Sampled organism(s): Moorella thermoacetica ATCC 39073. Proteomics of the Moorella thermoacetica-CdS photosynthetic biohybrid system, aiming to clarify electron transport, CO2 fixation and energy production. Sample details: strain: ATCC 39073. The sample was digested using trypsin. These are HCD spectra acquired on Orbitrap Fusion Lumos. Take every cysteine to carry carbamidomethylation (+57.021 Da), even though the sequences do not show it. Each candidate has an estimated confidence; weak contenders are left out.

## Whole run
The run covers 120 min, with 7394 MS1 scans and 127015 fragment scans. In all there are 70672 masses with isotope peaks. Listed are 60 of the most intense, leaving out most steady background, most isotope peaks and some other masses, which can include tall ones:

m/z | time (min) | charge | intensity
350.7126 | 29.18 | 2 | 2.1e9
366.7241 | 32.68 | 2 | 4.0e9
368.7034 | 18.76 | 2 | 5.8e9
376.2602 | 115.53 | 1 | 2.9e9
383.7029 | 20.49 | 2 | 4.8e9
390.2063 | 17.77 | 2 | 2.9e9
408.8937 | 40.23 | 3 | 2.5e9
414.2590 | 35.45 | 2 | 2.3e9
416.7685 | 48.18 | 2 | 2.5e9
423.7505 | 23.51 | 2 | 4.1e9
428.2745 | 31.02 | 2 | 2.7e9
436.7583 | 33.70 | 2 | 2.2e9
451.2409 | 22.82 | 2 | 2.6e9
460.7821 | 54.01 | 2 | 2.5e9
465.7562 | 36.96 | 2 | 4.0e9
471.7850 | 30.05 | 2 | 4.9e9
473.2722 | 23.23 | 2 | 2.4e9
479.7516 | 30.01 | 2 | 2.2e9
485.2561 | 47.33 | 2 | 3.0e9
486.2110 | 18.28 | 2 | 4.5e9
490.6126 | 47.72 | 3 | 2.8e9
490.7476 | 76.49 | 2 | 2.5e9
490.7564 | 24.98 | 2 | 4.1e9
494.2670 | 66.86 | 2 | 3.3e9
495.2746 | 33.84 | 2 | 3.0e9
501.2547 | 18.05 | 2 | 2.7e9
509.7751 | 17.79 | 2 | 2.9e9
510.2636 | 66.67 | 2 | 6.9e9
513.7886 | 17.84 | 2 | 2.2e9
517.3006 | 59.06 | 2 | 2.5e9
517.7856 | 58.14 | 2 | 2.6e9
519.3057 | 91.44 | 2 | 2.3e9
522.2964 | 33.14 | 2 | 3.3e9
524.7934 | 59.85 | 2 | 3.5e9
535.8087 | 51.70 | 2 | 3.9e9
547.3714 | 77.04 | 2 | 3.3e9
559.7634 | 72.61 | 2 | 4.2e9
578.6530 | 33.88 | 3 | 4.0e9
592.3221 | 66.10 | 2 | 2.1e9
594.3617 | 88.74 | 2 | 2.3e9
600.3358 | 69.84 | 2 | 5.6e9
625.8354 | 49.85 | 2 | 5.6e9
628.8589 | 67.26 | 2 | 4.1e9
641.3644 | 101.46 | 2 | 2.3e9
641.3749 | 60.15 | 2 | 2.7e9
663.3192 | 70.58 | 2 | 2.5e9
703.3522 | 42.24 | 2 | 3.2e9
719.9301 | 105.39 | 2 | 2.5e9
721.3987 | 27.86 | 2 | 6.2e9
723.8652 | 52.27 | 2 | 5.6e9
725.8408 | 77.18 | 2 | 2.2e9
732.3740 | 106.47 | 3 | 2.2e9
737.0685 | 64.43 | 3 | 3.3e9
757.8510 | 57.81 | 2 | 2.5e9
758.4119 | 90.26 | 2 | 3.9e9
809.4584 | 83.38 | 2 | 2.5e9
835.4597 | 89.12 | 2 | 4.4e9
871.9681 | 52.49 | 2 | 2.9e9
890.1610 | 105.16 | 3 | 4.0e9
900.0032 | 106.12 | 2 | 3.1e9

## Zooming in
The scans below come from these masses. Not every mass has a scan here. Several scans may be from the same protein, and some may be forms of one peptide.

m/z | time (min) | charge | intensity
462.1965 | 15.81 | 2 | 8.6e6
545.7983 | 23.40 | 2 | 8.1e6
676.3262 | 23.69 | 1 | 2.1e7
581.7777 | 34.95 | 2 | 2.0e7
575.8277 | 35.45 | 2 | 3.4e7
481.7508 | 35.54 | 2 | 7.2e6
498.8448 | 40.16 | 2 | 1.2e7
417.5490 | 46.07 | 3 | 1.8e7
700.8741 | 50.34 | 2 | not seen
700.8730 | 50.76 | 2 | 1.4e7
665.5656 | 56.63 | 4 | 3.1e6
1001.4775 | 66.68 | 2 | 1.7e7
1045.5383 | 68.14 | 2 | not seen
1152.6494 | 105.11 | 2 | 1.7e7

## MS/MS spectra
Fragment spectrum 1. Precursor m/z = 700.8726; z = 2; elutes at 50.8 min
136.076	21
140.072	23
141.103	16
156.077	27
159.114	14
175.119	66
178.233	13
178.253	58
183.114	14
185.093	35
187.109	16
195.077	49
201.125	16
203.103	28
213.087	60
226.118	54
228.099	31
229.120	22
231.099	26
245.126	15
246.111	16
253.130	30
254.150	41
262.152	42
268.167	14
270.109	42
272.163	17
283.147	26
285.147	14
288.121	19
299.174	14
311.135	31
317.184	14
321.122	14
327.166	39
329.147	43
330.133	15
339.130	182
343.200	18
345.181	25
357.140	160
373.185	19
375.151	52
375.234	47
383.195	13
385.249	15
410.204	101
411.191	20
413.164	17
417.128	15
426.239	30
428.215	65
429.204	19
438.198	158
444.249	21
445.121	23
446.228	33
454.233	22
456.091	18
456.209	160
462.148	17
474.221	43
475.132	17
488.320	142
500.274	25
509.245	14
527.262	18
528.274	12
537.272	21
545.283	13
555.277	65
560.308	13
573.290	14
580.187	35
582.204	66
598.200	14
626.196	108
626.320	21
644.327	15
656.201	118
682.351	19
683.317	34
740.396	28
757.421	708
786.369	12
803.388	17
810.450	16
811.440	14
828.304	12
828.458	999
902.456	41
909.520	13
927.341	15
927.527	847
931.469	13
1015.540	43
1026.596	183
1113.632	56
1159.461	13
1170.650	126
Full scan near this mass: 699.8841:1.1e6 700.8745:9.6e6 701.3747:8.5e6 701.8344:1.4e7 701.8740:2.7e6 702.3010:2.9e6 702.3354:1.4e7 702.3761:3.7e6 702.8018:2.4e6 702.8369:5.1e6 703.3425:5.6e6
Interpretation: ETGSVVAGPDIISR
Confidence in the match: firm
Interpreted peaks:
175.12,y1+
262.15,y2+
375.23,y3+
488.32,y4+
757.42,y7+
828.46,y8+
927.53,y9+
1026.60,y10+
1113.63,y11+
1170.65,y12+
231.10,b2+
288.12,b3+
375.15,b4+
474.22,b5+
573.29,b6+
644.33,b7+
245.13,y2-NH3+
740.40,y7-NH3+
810.45,y8-H2O+
811.44,y8-NH3+
909.52,y9-H2O+
213.09,b2-H2O+
270.11,b3-H2O+
357.14,b4-H2O+
456.21,b5-H2O+
555.28,b6-H2O+
626.32,b7-H2O+
203.10,a2+
446.23,a5+
159.11,int. SV-CO
183.11,int. IS-H2O
187.11,int. SV
201.13,int. IS
226.12,int. AGP
228.10,int. TGS-H2O
229.12,int. DI
246.11,int. TGS
343.20,int. GSVV
383.20,int. GPDI

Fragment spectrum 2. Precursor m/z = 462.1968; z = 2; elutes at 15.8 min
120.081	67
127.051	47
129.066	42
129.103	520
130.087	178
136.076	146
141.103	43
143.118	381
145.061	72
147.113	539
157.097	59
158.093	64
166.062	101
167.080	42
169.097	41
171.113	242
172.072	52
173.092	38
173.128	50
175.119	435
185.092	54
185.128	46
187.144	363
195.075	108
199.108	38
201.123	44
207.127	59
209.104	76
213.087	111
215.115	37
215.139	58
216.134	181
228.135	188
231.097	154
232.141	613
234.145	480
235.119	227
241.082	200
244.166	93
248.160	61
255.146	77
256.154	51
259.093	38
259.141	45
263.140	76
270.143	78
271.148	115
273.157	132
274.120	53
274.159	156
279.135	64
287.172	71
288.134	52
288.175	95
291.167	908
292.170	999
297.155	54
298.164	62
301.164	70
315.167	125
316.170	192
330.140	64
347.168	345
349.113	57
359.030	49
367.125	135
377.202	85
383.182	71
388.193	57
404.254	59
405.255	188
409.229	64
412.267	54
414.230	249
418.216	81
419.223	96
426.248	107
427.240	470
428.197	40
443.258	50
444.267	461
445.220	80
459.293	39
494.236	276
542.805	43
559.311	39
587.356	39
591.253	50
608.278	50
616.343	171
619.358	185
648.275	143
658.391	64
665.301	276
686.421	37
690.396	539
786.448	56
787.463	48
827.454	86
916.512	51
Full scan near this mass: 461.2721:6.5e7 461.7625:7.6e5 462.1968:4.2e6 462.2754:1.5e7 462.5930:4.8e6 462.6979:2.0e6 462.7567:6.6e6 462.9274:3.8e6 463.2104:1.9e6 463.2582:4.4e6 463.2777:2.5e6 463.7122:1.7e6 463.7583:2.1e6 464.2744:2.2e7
Interpretation: EEGNFN(+0.98)GR
Confidence in the match: firm
Interpreted peaks:
175.12,y1+
232.14,y2+
347.17,y3+
494.24,y4+
608.28,y5+
665.30,y6+
259.09,b2+
158.09,y1-NH3+
215.12,y2-NH3+
330.14,y3-NH3+
591.25,y5-NH3+
648.28,y6-NH3+
241.08,b2-H2O+
231.10,a2+
120.08,imm. F

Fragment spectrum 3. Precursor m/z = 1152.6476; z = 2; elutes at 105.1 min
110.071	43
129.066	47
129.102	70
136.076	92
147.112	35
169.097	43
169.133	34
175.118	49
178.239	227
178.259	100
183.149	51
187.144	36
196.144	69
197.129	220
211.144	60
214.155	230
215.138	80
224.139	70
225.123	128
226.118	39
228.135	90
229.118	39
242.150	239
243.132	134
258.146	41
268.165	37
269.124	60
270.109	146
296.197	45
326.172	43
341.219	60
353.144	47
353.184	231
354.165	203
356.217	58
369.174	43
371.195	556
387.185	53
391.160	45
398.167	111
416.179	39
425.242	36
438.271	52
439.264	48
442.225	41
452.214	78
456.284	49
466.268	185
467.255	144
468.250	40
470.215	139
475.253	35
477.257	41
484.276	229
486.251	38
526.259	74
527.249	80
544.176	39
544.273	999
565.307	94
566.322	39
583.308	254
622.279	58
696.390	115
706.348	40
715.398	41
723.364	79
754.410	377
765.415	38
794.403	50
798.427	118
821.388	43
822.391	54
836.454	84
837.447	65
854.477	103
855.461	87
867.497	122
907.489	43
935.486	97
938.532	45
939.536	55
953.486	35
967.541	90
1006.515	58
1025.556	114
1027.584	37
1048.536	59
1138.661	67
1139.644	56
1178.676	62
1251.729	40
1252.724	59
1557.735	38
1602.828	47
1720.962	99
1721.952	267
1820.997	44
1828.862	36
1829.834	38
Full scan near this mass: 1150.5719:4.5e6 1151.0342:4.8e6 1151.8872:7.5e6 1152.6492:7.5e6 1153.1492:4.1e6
Interpretation: QIEIVPGDTVIISALPIPGNEK picked at isotope +1
Confidence in the match: firm
Interpreted peaks:
147.11,y1+
544.27,y5+
754.41,y7+
867.50,y8+
938.53,y9+
1025.56,y10+
1138.66,y11+
1251.73,y12+
1720.96,y17+
242.15,b2+
371.20,b3+
484.28,b4+
953.49,b9+
129.10,y1-H2O+
258.15,y2-H2O+
526.26,y5-H2O+
527.25,y5-NH3+
224.14,b2-H2O+
225.12,b2-NH3+
353.18,b3-H2O+
354.17,b3-NH3+
466.27,b4-H2O+
467.26,b4-NH3+
566.32,b5-NH3+
935.49,b9-H2O+
214.16,a2+
456.28,a4+
169.13,int. VP-CO
183.15,int. LP-CO
197.13,int. VP
211.14,int. LP
215.14,int. IE-CO
243.13,int. IE
268.17,int. IPG
269.12,int. PGN
270.11,int. PGD
356.22,int. IEI
369.17,int. VPGD
398.17,int. PGNE
583.31,int. PGDTVI
939.54,y9+ isotope
1252.72,y12+ isotope
1721.95,y17+ isotope

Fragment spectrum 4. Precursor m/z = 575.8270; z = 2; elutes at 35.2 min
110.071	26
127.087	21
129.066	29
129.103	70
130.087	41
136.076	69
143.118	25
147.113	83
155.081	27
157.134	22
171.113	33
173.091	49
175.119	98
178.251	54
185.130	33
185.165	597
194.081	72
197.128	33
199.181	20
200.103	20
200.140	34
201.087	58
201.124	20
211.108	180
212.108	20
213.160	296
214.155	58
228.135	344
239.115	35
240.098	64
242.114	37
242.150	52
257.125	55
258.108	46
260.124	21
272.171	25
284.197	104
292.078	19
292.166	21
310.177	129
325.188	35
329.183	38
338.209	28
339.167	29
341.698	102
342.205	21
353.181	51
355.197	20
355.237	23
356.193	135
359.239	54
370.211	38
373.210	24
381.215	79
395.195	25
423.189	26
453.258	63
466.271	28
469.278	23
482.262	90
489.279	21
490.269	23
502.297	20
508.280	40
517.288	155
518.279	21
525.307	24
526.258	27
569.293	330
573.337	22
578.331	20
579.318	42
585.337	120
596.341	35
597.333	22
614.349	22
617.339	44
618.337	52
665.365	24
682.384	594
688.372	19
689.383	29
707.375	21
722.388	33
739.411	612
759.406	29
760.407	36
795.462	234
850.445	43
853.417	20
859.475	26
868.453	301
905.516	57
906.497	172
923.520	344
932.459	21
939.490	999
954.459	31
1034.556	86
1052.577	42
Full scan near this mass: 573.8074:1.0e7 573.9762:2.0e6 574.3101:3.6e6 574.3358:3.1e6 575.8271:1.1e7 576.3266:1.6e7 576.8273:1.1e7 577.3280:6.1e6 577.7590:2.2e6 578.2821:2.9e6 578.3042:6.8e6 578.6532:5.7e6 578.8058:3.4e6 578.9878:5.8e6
Interpretation: VQQIISTAYK
Confidence in the match: firm
Interpreted peaks:
147.11,y1+
310.18,y2+
381.22,y3+
482.26,y4+
569.29,y5+
682.38,y6+
795.46,y7+
923.52,y8+
228.14,b2+
356.19,b3+
469.28,b4+
129.10,y1-H2O+
130.09,y1-NH3+
292.17,y2-H2O+
905.52,y8-H2O+
906.50,y8-NH3+
453.26,y8-H2O++
1034.56,y9-NH3+
517.29,y9-H2O++
211.11,b2-NH3+
339.17,b3-NH3+
200.14,a2+
242.11,int. STA-H2O
260.12,int. STA
355.24,int. QII
370.21,int. QQI
373.21,int. ISTA
423.19,int. STAY
136.08,imm. Y
212.11,b2-NH3+ isotope
Likely interfering peptide: VIAEGPPEAIR, charge 2, m/z 576.32; its peaks: y1+ 175.12, b2+ 213.16, b3+ 284.20, y3+ 359.24, y5+ 585.34, y7+ 739.41, y8+ 868.45, y9+ 939.49, y10+ 1052.58

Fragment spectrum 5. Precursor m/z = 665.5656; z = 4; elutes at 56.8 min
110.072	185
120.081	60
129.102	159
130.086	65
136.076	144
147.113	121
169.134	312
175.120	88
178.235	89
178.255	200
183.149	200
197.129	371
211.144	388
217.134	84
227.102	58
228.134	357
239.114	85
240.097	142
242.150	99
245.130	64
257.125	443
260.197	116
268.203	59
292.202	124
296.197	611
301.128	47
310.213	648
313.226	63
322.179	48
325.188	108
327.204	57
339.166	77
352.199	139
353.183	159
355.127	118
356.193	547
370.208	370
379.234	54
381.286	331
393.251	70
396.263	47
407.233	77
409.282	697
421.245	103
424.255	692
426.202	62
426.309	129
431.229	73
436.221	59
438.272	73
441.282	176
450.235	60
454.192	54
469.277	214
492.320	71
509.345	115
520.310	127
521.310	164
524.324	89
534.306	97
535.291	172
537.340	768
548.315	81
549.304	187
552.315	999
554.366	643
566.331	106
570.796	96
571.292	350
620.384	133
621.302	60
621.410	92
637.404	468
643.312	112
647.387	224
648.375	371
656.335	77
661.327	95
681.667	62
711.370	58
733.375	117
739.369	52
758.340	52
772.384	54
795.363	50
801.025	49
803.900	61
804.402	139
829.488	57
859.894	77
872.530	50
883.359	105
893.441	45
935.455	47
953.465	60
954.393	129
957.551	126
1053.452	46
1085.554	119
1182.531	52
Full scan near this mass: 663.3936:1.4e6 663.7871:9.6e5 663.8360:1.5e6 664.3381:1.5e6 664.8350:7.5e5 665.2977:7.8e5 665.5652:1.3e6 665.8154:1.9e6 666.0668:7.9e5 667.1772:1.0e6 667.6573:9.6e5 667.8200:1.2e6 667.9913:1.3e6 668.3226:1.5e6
Interpretation: (-17.03)-QGADVYHEAVEGVHVSGHASQEELK
Confidence in the match: good
Interpreted peaks:
147.11,y1+
260.20,y2+
733.38,y6+
804.40,y7+
661.33,y12++
739.37,y14++
803.90,y15++
953.47,y18++
681.67,y19+++
240.10,b3+
355.13,b4+
454.19,b5+
883.36,b8+
954.39,b9+
1053.45,b10+
859.89,b17++
129.10,y1-H2O+
130.09,y1-NH3+
110.07,imm. H
136.08,imm. Y

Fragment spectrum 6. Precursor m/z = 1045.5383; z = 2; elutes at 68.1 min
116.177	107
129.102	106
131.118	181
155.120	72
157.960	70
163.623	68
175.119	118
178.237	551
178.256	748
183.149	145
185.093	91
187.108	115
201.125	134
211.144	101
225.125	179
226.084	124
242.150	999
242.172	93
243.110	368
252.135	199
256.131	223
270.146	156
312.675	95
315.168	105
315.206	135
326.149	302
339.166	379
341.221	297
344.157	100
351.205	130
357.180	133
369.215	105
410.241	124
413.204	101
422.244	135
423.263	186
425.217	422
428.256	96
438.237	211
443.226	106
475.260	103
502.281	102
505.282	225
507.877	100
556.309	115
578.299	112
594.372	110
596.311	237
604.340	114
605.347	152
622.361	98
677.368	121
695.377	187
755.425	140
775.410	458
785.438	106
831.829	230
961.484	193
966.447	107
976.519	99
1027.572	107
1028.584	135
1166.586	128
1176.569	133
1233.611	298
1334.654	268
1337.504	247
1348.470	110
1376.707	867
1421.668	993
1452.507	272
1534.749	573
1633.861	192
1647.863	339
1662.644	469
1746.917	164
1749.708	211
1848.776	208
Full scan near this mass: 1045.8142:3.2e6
Interpretation: NQTVIISTGSQGEPMSALTR
Confidence in the match: good
Interpreted peaks:
175.12,y1+
775.41,y7+
961.48,y9+
1176.57,y11+
1233.61,y12+
1334.65,y13+
1421.67,y14+
1534.75,y15+
1647.86,y16+
1746.92,y17+
243.11,b2+
344.16,b3+
443.23,b4+
556.31,b5+
226.08,b2-NH3+
326.15,b3-H2O+
425.22,b4-H2O+

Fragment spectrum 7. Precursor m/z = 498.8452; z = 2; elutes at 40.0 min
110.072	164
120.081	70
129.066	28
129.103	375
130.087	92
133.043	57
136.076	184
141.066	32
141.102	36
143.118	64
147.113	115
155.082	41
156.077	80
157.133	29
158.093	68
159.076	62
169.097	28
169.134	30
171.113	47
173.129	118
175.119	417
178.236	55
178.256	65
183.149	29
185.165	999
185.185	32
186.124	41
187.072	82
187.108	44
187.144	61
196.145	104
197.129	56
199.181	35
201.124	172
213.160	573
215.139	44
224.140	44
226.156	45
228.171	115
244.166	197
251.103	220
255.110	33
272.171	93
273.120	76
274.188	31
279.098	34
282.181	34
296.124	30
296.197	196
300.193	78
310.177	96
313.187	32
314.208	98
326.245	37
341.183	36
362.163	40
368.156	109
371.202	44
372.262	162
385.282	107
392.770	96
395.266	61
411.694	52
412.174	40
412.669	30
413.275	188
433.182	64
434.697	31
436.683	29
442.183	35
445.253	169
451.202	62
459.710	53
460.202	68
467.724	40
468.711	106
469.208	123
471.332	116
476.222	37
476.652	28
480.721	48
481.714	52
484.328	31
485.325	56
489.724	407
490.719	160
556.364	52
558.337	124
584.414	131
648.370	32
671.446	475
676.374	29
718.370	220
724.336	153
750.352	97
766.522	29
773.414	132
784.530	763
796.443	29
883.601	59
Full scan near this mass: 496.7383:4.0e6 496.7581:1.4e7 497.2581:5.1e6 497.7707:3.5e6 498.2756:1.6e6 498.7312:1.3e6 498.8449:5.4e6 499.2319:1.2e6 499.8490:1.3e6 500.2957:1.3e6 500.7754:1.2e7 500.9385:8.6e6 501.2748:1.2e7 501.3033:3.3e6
Interpretation: LVLSLVKPK
Confidence in the match: firm
Interpreted peaks:
147.11,y1+
244.17,y2+
372.26,y3+
471.33,y4+
584.41,y5+
671.45,y6+
784.53,y7+
392.77,y7++
883.60,y8+
213.16,b2+
326.25,b3+
413.28,b4+
129.10,y1-H2O+
130.09,y1-NH3+
226.16,y2-H2O+
766.52,y7-H2O+
395.27,b4-H2O+
185.17,a2+
385.28,a4+
282.18,int. VLS-H2O
296.20,int. LSL-H2O
300.19,int. VLS
314.21,int. LSL

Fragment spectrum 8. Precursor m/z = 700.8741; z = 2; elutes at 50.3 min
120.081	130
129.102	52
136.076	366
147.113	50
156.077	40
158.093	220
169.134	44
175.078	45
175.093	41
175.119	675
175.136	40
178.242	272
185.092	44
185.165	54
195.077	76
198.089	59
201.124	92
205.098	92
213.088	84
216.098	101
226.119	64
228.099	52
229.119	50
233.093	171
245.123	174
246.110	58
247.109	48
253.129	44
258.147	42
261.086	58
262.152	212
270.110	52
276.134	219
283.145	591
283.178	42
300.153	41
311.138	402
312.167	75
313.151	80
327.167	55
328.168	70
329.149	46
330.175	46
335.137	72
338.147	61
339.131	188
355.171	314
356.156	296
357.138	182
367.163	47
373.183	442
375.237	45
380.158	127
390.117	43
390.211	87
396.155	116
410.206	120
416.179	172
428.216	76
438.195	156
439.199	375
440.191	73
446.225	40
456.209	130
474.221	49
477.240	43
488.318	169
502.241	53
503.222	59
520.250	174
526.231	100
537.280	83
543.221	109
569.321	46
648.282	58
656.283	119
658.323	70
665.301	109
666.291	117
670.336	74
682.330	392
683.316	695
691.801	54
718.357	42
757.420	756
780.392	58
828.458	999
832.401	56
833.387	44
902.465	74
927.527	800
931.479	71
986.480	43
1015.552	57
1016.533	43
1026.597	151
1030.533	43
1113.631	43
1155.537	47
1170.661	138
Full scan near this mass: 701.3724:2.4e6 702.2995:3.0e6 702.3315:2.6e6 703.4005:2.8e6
The same precursor as scan 1 and at about the same time. Shared peaks include scan 1's y3+, y4+, y7+, y8+, y9+, y10+, y11+ and y12+.
Interpretation: ETGSVVAGPDIISR
Confidence in the match: firm
Interpreted peaks:
175.12,y1+
262.15,y2+
375.24,y3+
488.32,y4+
757.42,y7+
828.46,y8+
927.53,y9+
1026.60,y10+
1113.63,y11+
1170.66,y12+
474.22,b5+
158.09,y1-NH3+
245.12,y2-NH3+
213.09,b2-H2O+
270.11,b3-H2O+
357.14,b4-H2O+
456.21,b5-H2O+
780.39,b9-H2O+
446.23,a5+
226.12,int. AGP
228.10,int. TGS-H2O
246.11,int. TGS

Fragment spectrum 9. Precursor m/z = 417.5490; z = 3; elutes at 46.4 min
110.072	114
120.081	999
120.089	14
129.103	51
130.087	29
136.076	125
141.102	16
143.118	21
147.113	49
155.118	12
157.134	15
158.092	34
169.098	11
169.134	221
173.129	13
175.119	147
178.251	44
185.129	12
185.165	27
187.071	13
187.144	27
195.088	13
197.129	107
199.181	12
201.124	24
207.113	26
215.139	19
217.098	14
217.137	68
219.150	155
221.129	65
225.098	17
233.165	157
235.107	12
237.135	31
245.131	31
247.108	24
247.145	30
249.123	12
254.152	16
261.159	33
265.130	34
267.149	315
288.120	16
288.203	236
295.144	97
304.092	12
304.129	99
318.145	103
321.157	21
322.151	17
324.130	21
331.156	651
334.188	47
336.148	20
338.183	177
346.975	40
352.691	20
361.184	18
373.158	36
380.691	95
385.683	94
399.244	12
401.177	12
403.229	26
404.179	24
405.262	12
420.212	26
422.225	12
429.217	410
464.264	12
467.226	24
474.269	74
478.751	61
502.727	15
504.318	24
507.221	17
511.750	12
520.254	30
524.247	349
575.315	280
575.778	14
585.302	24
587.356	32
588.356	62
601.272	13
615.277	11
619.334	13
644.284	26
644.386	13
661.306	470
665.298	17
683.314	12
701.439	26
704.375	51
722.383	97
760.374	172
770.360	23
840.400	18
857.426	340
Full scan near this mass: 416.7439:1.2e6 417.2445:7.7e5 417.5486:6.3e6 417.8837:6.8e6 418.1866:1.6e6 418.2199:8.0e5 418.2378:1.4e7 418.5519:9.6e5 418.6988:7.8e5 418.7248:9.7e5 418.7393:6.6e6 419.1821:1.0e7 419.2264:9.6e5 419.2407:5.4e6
Interpretation: FFVPVHGEYR
Confidence in the match: firm
Interpreted peaks:
175.12,y1+
338.18,y2+
467.23,y3+
524.25,y4+
661.31,y5+
331.16,y5++
760.37,y6+
380.69,y6++
857.43,y7+
429.22,y7++
478.75,y8++
295.14,b2+
158.09,y1-NH3+
321.16,y2-NH3+
507.22,y4-NH3+
644.28,y5-NH3+
322.15,y5-H2O++
840.40,y7-NH3+
420.21,y7-H2O++
267.15,a2+
169.13,int. VP-CO
187.07,int. GE
195.09,int. HG
197.13,int. VP
219.15,int. FV-CO
237.14,int. VH
247.15,int. FV
324.13,int. HGE
334.19,int. PVH
520.25,int. PVHGE
683.31,int. PVHGEY
110.07,imm. H
120.08,imm. F
136.08,imm. Y
Likely interfering peptide: LFTADLR, charge 2, m/z 418.24; its peaks: b2+ 261.16, y2+ 288.20, y3+ 403.23, y4+ 474.27, y5+ 575.32, y6+ 722.38

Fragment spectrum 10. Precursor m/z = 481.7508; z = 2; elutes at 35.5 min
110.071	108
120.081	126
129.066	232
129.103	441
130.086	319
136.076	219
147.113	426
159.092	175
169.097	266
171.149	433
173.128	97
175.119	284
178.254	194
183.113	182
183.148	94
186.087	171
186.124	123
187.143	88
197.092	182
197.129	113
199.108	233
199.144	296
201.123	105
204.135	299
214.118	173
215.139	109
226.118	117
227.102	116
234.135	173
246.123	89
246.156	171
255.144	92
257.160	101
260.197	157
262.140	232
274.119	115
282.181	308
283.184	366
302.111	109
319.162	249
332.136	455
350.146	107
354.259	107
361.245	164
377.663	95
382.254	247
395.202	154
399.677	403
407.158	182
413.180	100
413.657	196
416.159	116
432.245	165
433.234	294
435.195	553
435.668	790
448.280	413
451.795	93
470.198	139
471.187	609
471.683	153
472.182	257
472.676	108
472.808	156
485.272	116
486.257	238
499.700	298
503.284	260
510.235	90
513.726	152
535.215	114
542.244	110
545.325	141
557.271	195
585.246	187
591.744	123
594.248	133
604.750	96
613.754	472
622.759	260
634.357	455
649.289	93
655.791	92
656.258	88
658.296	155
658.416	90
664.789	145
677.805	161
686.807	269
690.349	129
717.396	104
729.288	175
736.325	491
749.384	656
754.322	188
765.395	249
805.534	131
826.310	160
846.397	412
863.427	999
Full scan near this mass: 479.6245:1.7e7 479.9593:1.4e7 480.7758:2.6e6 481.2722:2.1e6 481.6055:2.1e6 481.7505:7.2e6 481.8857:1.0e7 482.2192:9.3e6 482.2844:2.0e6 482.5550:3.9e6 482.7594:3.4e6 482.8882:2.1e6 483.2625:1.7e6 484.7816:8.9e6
Interpretation: VNDWSTIK
Confidence in the match: firm
Interpreted peaks:
147.11,y1+
260.20,y2+
361.25,y3+
448.28,y4+
634.36,y5+
749.38,y6+
863.43,y7+
214.12,b2+
129.10,y1-H2O+
130.09,y1-NH3+
846.40,y7-NH3+
197.09,b2-NH3+
186.12,a2+
416.16,int. NDW
159.09,imm. W
Likely interfering peptide: KNQGEVQIIIDGK, charge 3, m/z 481.27; its peaks: y2+ 204.14, y3+ 319.16, y4+ 432.25, b5+ 557.27, y6+ 658.42

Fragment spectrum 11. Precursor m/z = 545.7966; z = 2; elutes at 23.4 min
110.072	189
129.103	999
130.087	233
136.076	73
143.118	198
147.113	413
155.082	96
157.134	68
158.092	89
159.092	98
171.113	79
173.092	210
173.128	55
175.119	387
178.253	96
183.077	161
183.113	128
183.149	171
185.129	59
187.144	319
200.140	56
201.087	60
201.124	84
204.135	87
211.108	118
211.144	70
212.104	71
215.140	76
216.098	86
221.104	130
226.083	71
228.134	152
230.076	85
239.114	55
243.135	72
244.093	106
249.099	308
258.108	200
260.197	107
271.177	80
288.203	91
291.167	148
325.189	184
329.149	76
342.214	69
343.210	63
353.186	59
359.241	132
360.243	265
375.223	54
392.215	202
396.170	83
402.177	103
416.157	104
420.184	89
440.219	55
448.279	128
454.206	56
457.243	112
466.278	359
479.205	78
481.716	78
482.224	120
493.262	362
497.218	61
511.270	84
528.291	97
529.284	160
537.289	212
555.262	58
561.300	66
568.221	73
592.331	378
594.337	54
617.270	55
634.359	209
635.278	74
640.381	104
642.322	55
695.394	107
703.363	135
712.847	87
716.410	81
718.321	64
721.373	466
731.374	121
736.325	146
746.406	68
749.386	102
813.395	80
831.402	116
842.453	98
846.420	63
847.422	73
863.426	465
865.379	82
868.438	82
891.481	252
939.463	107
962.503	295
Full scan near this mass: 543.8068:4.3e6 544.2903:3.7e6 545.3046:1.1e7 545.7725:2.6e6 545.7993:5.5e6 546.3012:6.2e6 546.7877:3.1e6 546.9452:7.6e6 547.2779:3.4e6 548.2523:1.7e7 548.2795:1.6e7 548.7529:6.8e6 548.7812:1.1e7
Relative to scan 10, the neutral mass is about 128.09 Da heavier. Shared peaks include that scan's y1+, y2+, y4+, y5+, y6+ and y7+. Moved by the same mass: scan 10's b2+ to 342.21 (b3+ here).
Interpretation: KVNDWSTIK
Confidence in the match: firm
Interpreted peaks:
147.11,y1+
260.20,y2+
448.28,y4+
634.36,y5+
749.39,y6+
863.43,y7+
962.50,y8+
342.21,b3+
457.24,b4+
831.40,b7+
129.10,y1-H2O+
130.09,y1-NH3+
731.37,y6-H2O+
211.14,b2-NH3+
325.19,b3-NH3+
440.22,b4-NH3+
813.40,b7-H2O+
537.29,prec-NH3++
329.15,int. VND
416.16,int. NDW
159.09,imm. W
Likely interfering peptide: EAGLEVTTSGK, charge 2, m/z 546.28; its peaks: b2+ 201.09, y2+ 204.14, b3+ 258.11, y3+ 291.17, y4+ 392.22, y5+ 493.26, y6+ 592.33, y7+ 721.37, y9+ 891.48

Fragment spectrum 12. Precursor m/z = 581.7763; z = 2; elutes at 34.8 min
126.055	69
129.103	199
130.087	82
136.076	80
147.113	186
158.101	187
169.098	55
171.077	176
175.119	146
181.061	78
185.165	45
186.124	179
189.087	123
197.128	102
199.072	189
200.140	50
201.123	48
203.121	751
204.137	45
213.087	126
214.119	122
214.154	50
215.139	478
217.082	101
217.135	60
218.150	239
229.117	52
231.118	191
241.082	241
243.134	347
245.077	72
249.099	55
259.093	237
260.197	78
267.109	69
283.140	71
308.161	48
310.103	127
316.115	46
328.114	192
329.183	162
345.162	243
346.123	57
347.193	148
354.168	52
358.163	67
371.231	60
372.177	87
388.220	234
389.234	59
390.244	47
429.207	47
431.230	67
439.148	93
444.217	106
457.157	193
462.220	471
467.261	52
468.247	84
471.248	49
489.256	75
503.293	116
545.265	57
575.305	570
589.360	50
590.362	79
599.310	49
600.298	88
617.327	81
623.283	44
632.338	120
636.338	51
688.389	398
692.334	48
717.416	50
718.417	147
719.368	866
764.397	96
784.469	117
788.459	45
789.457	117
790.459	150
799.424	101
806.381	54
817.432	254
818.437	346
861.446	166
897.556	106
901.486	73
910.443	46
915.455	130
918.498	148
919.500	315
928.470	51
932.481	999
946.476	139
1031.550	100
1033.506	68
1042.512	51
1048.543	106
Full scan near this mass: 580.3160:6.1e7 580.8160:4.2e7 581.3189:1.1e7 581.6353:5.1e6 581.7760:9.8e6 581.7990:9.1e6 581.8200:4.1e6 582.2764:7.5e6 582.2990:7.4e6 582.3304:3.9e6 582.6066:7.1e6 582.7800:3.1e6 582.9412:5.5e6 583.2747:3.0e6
Interpretation: ESEELLDEAK
Confidence in the match: firm
Interpreted peaks:
147.11,y1+
218.15,y2+
347.19,y3+
462.22,y4+
575.31,y5+
688.39,y6+
817.43,y7+
946.48,y8+
1033.51,y9+
217.08,b2+
346.12,b3+
129.10,y1-H2O+
130.09,y1-NH3+
200.14,y2-H2O+
201.12,y2-NH3+
329.18,y3-H2O+
799.42,y7-H2O+
928.47,y8-H2O+
199.07,b2-H2O+
328.11,b3-H2O+
457.16,b4-H2O+
189.09,a2+
316.12,int. DEA
354.17,int. EEL-H2O
358.16,int. LDE
372.18,int. EEL
471.25,int. ELLD
Likely interfering peptide: MVNVSENITR, charge 2, m/z 581.80; its peaks: y1+ 175.12, b2+ 231.12, b3+ 345.16, y4+ 503.29, y5+ 632.34, y6+ 719.37, y7+ 818.44, y8+ 932.48, y9+ 1031.55

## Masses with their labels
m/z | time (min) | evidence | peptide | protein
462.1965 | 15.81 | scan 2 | EEGNFN(+0.98)GR | rnj
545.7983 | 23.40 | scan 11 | KVNDWSTIK | rnj
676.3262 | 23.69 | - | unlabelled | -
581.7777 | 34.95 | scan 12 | ESEELLDEAK | rnj
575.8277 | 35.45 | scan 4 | VQQIISTAYK | rnj
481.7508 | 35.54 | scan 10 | VNDWSTIK | rnj
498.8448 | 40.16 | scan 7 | LVLSLVKPK | rnj
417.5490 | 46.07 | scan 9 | FFVPVHGEYR | rnj
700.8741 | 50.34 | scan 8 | ETGSVVAGPDIISR | rnj
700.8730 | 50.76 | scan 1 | ETGSVVAGPDIISR | rnj
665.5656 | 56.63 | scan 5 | (-17.03)-QGADVYHEAVEGVHVSGHASQEELK | rnj
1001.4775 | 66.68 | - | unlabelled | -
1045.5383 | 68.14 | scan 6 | NQTVIISTGSQGEPMSALTR | rnj
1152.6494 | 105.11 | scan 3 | QIEIVPGDTVIISALPIPGNEK picked at isotope +1 | rnj

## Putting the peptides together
- Scans 1, 2, 3, 4, 5, 6, 7, 8, 9, 10, 11 and 12: 11 peptides of Ribonuclease J (rnj, Q2RJK6). These scans cover residues 238-247, 291-310, 318-339, 351-394, 427-434, 476-489, 496-505 and 519-527 of its 555 residues.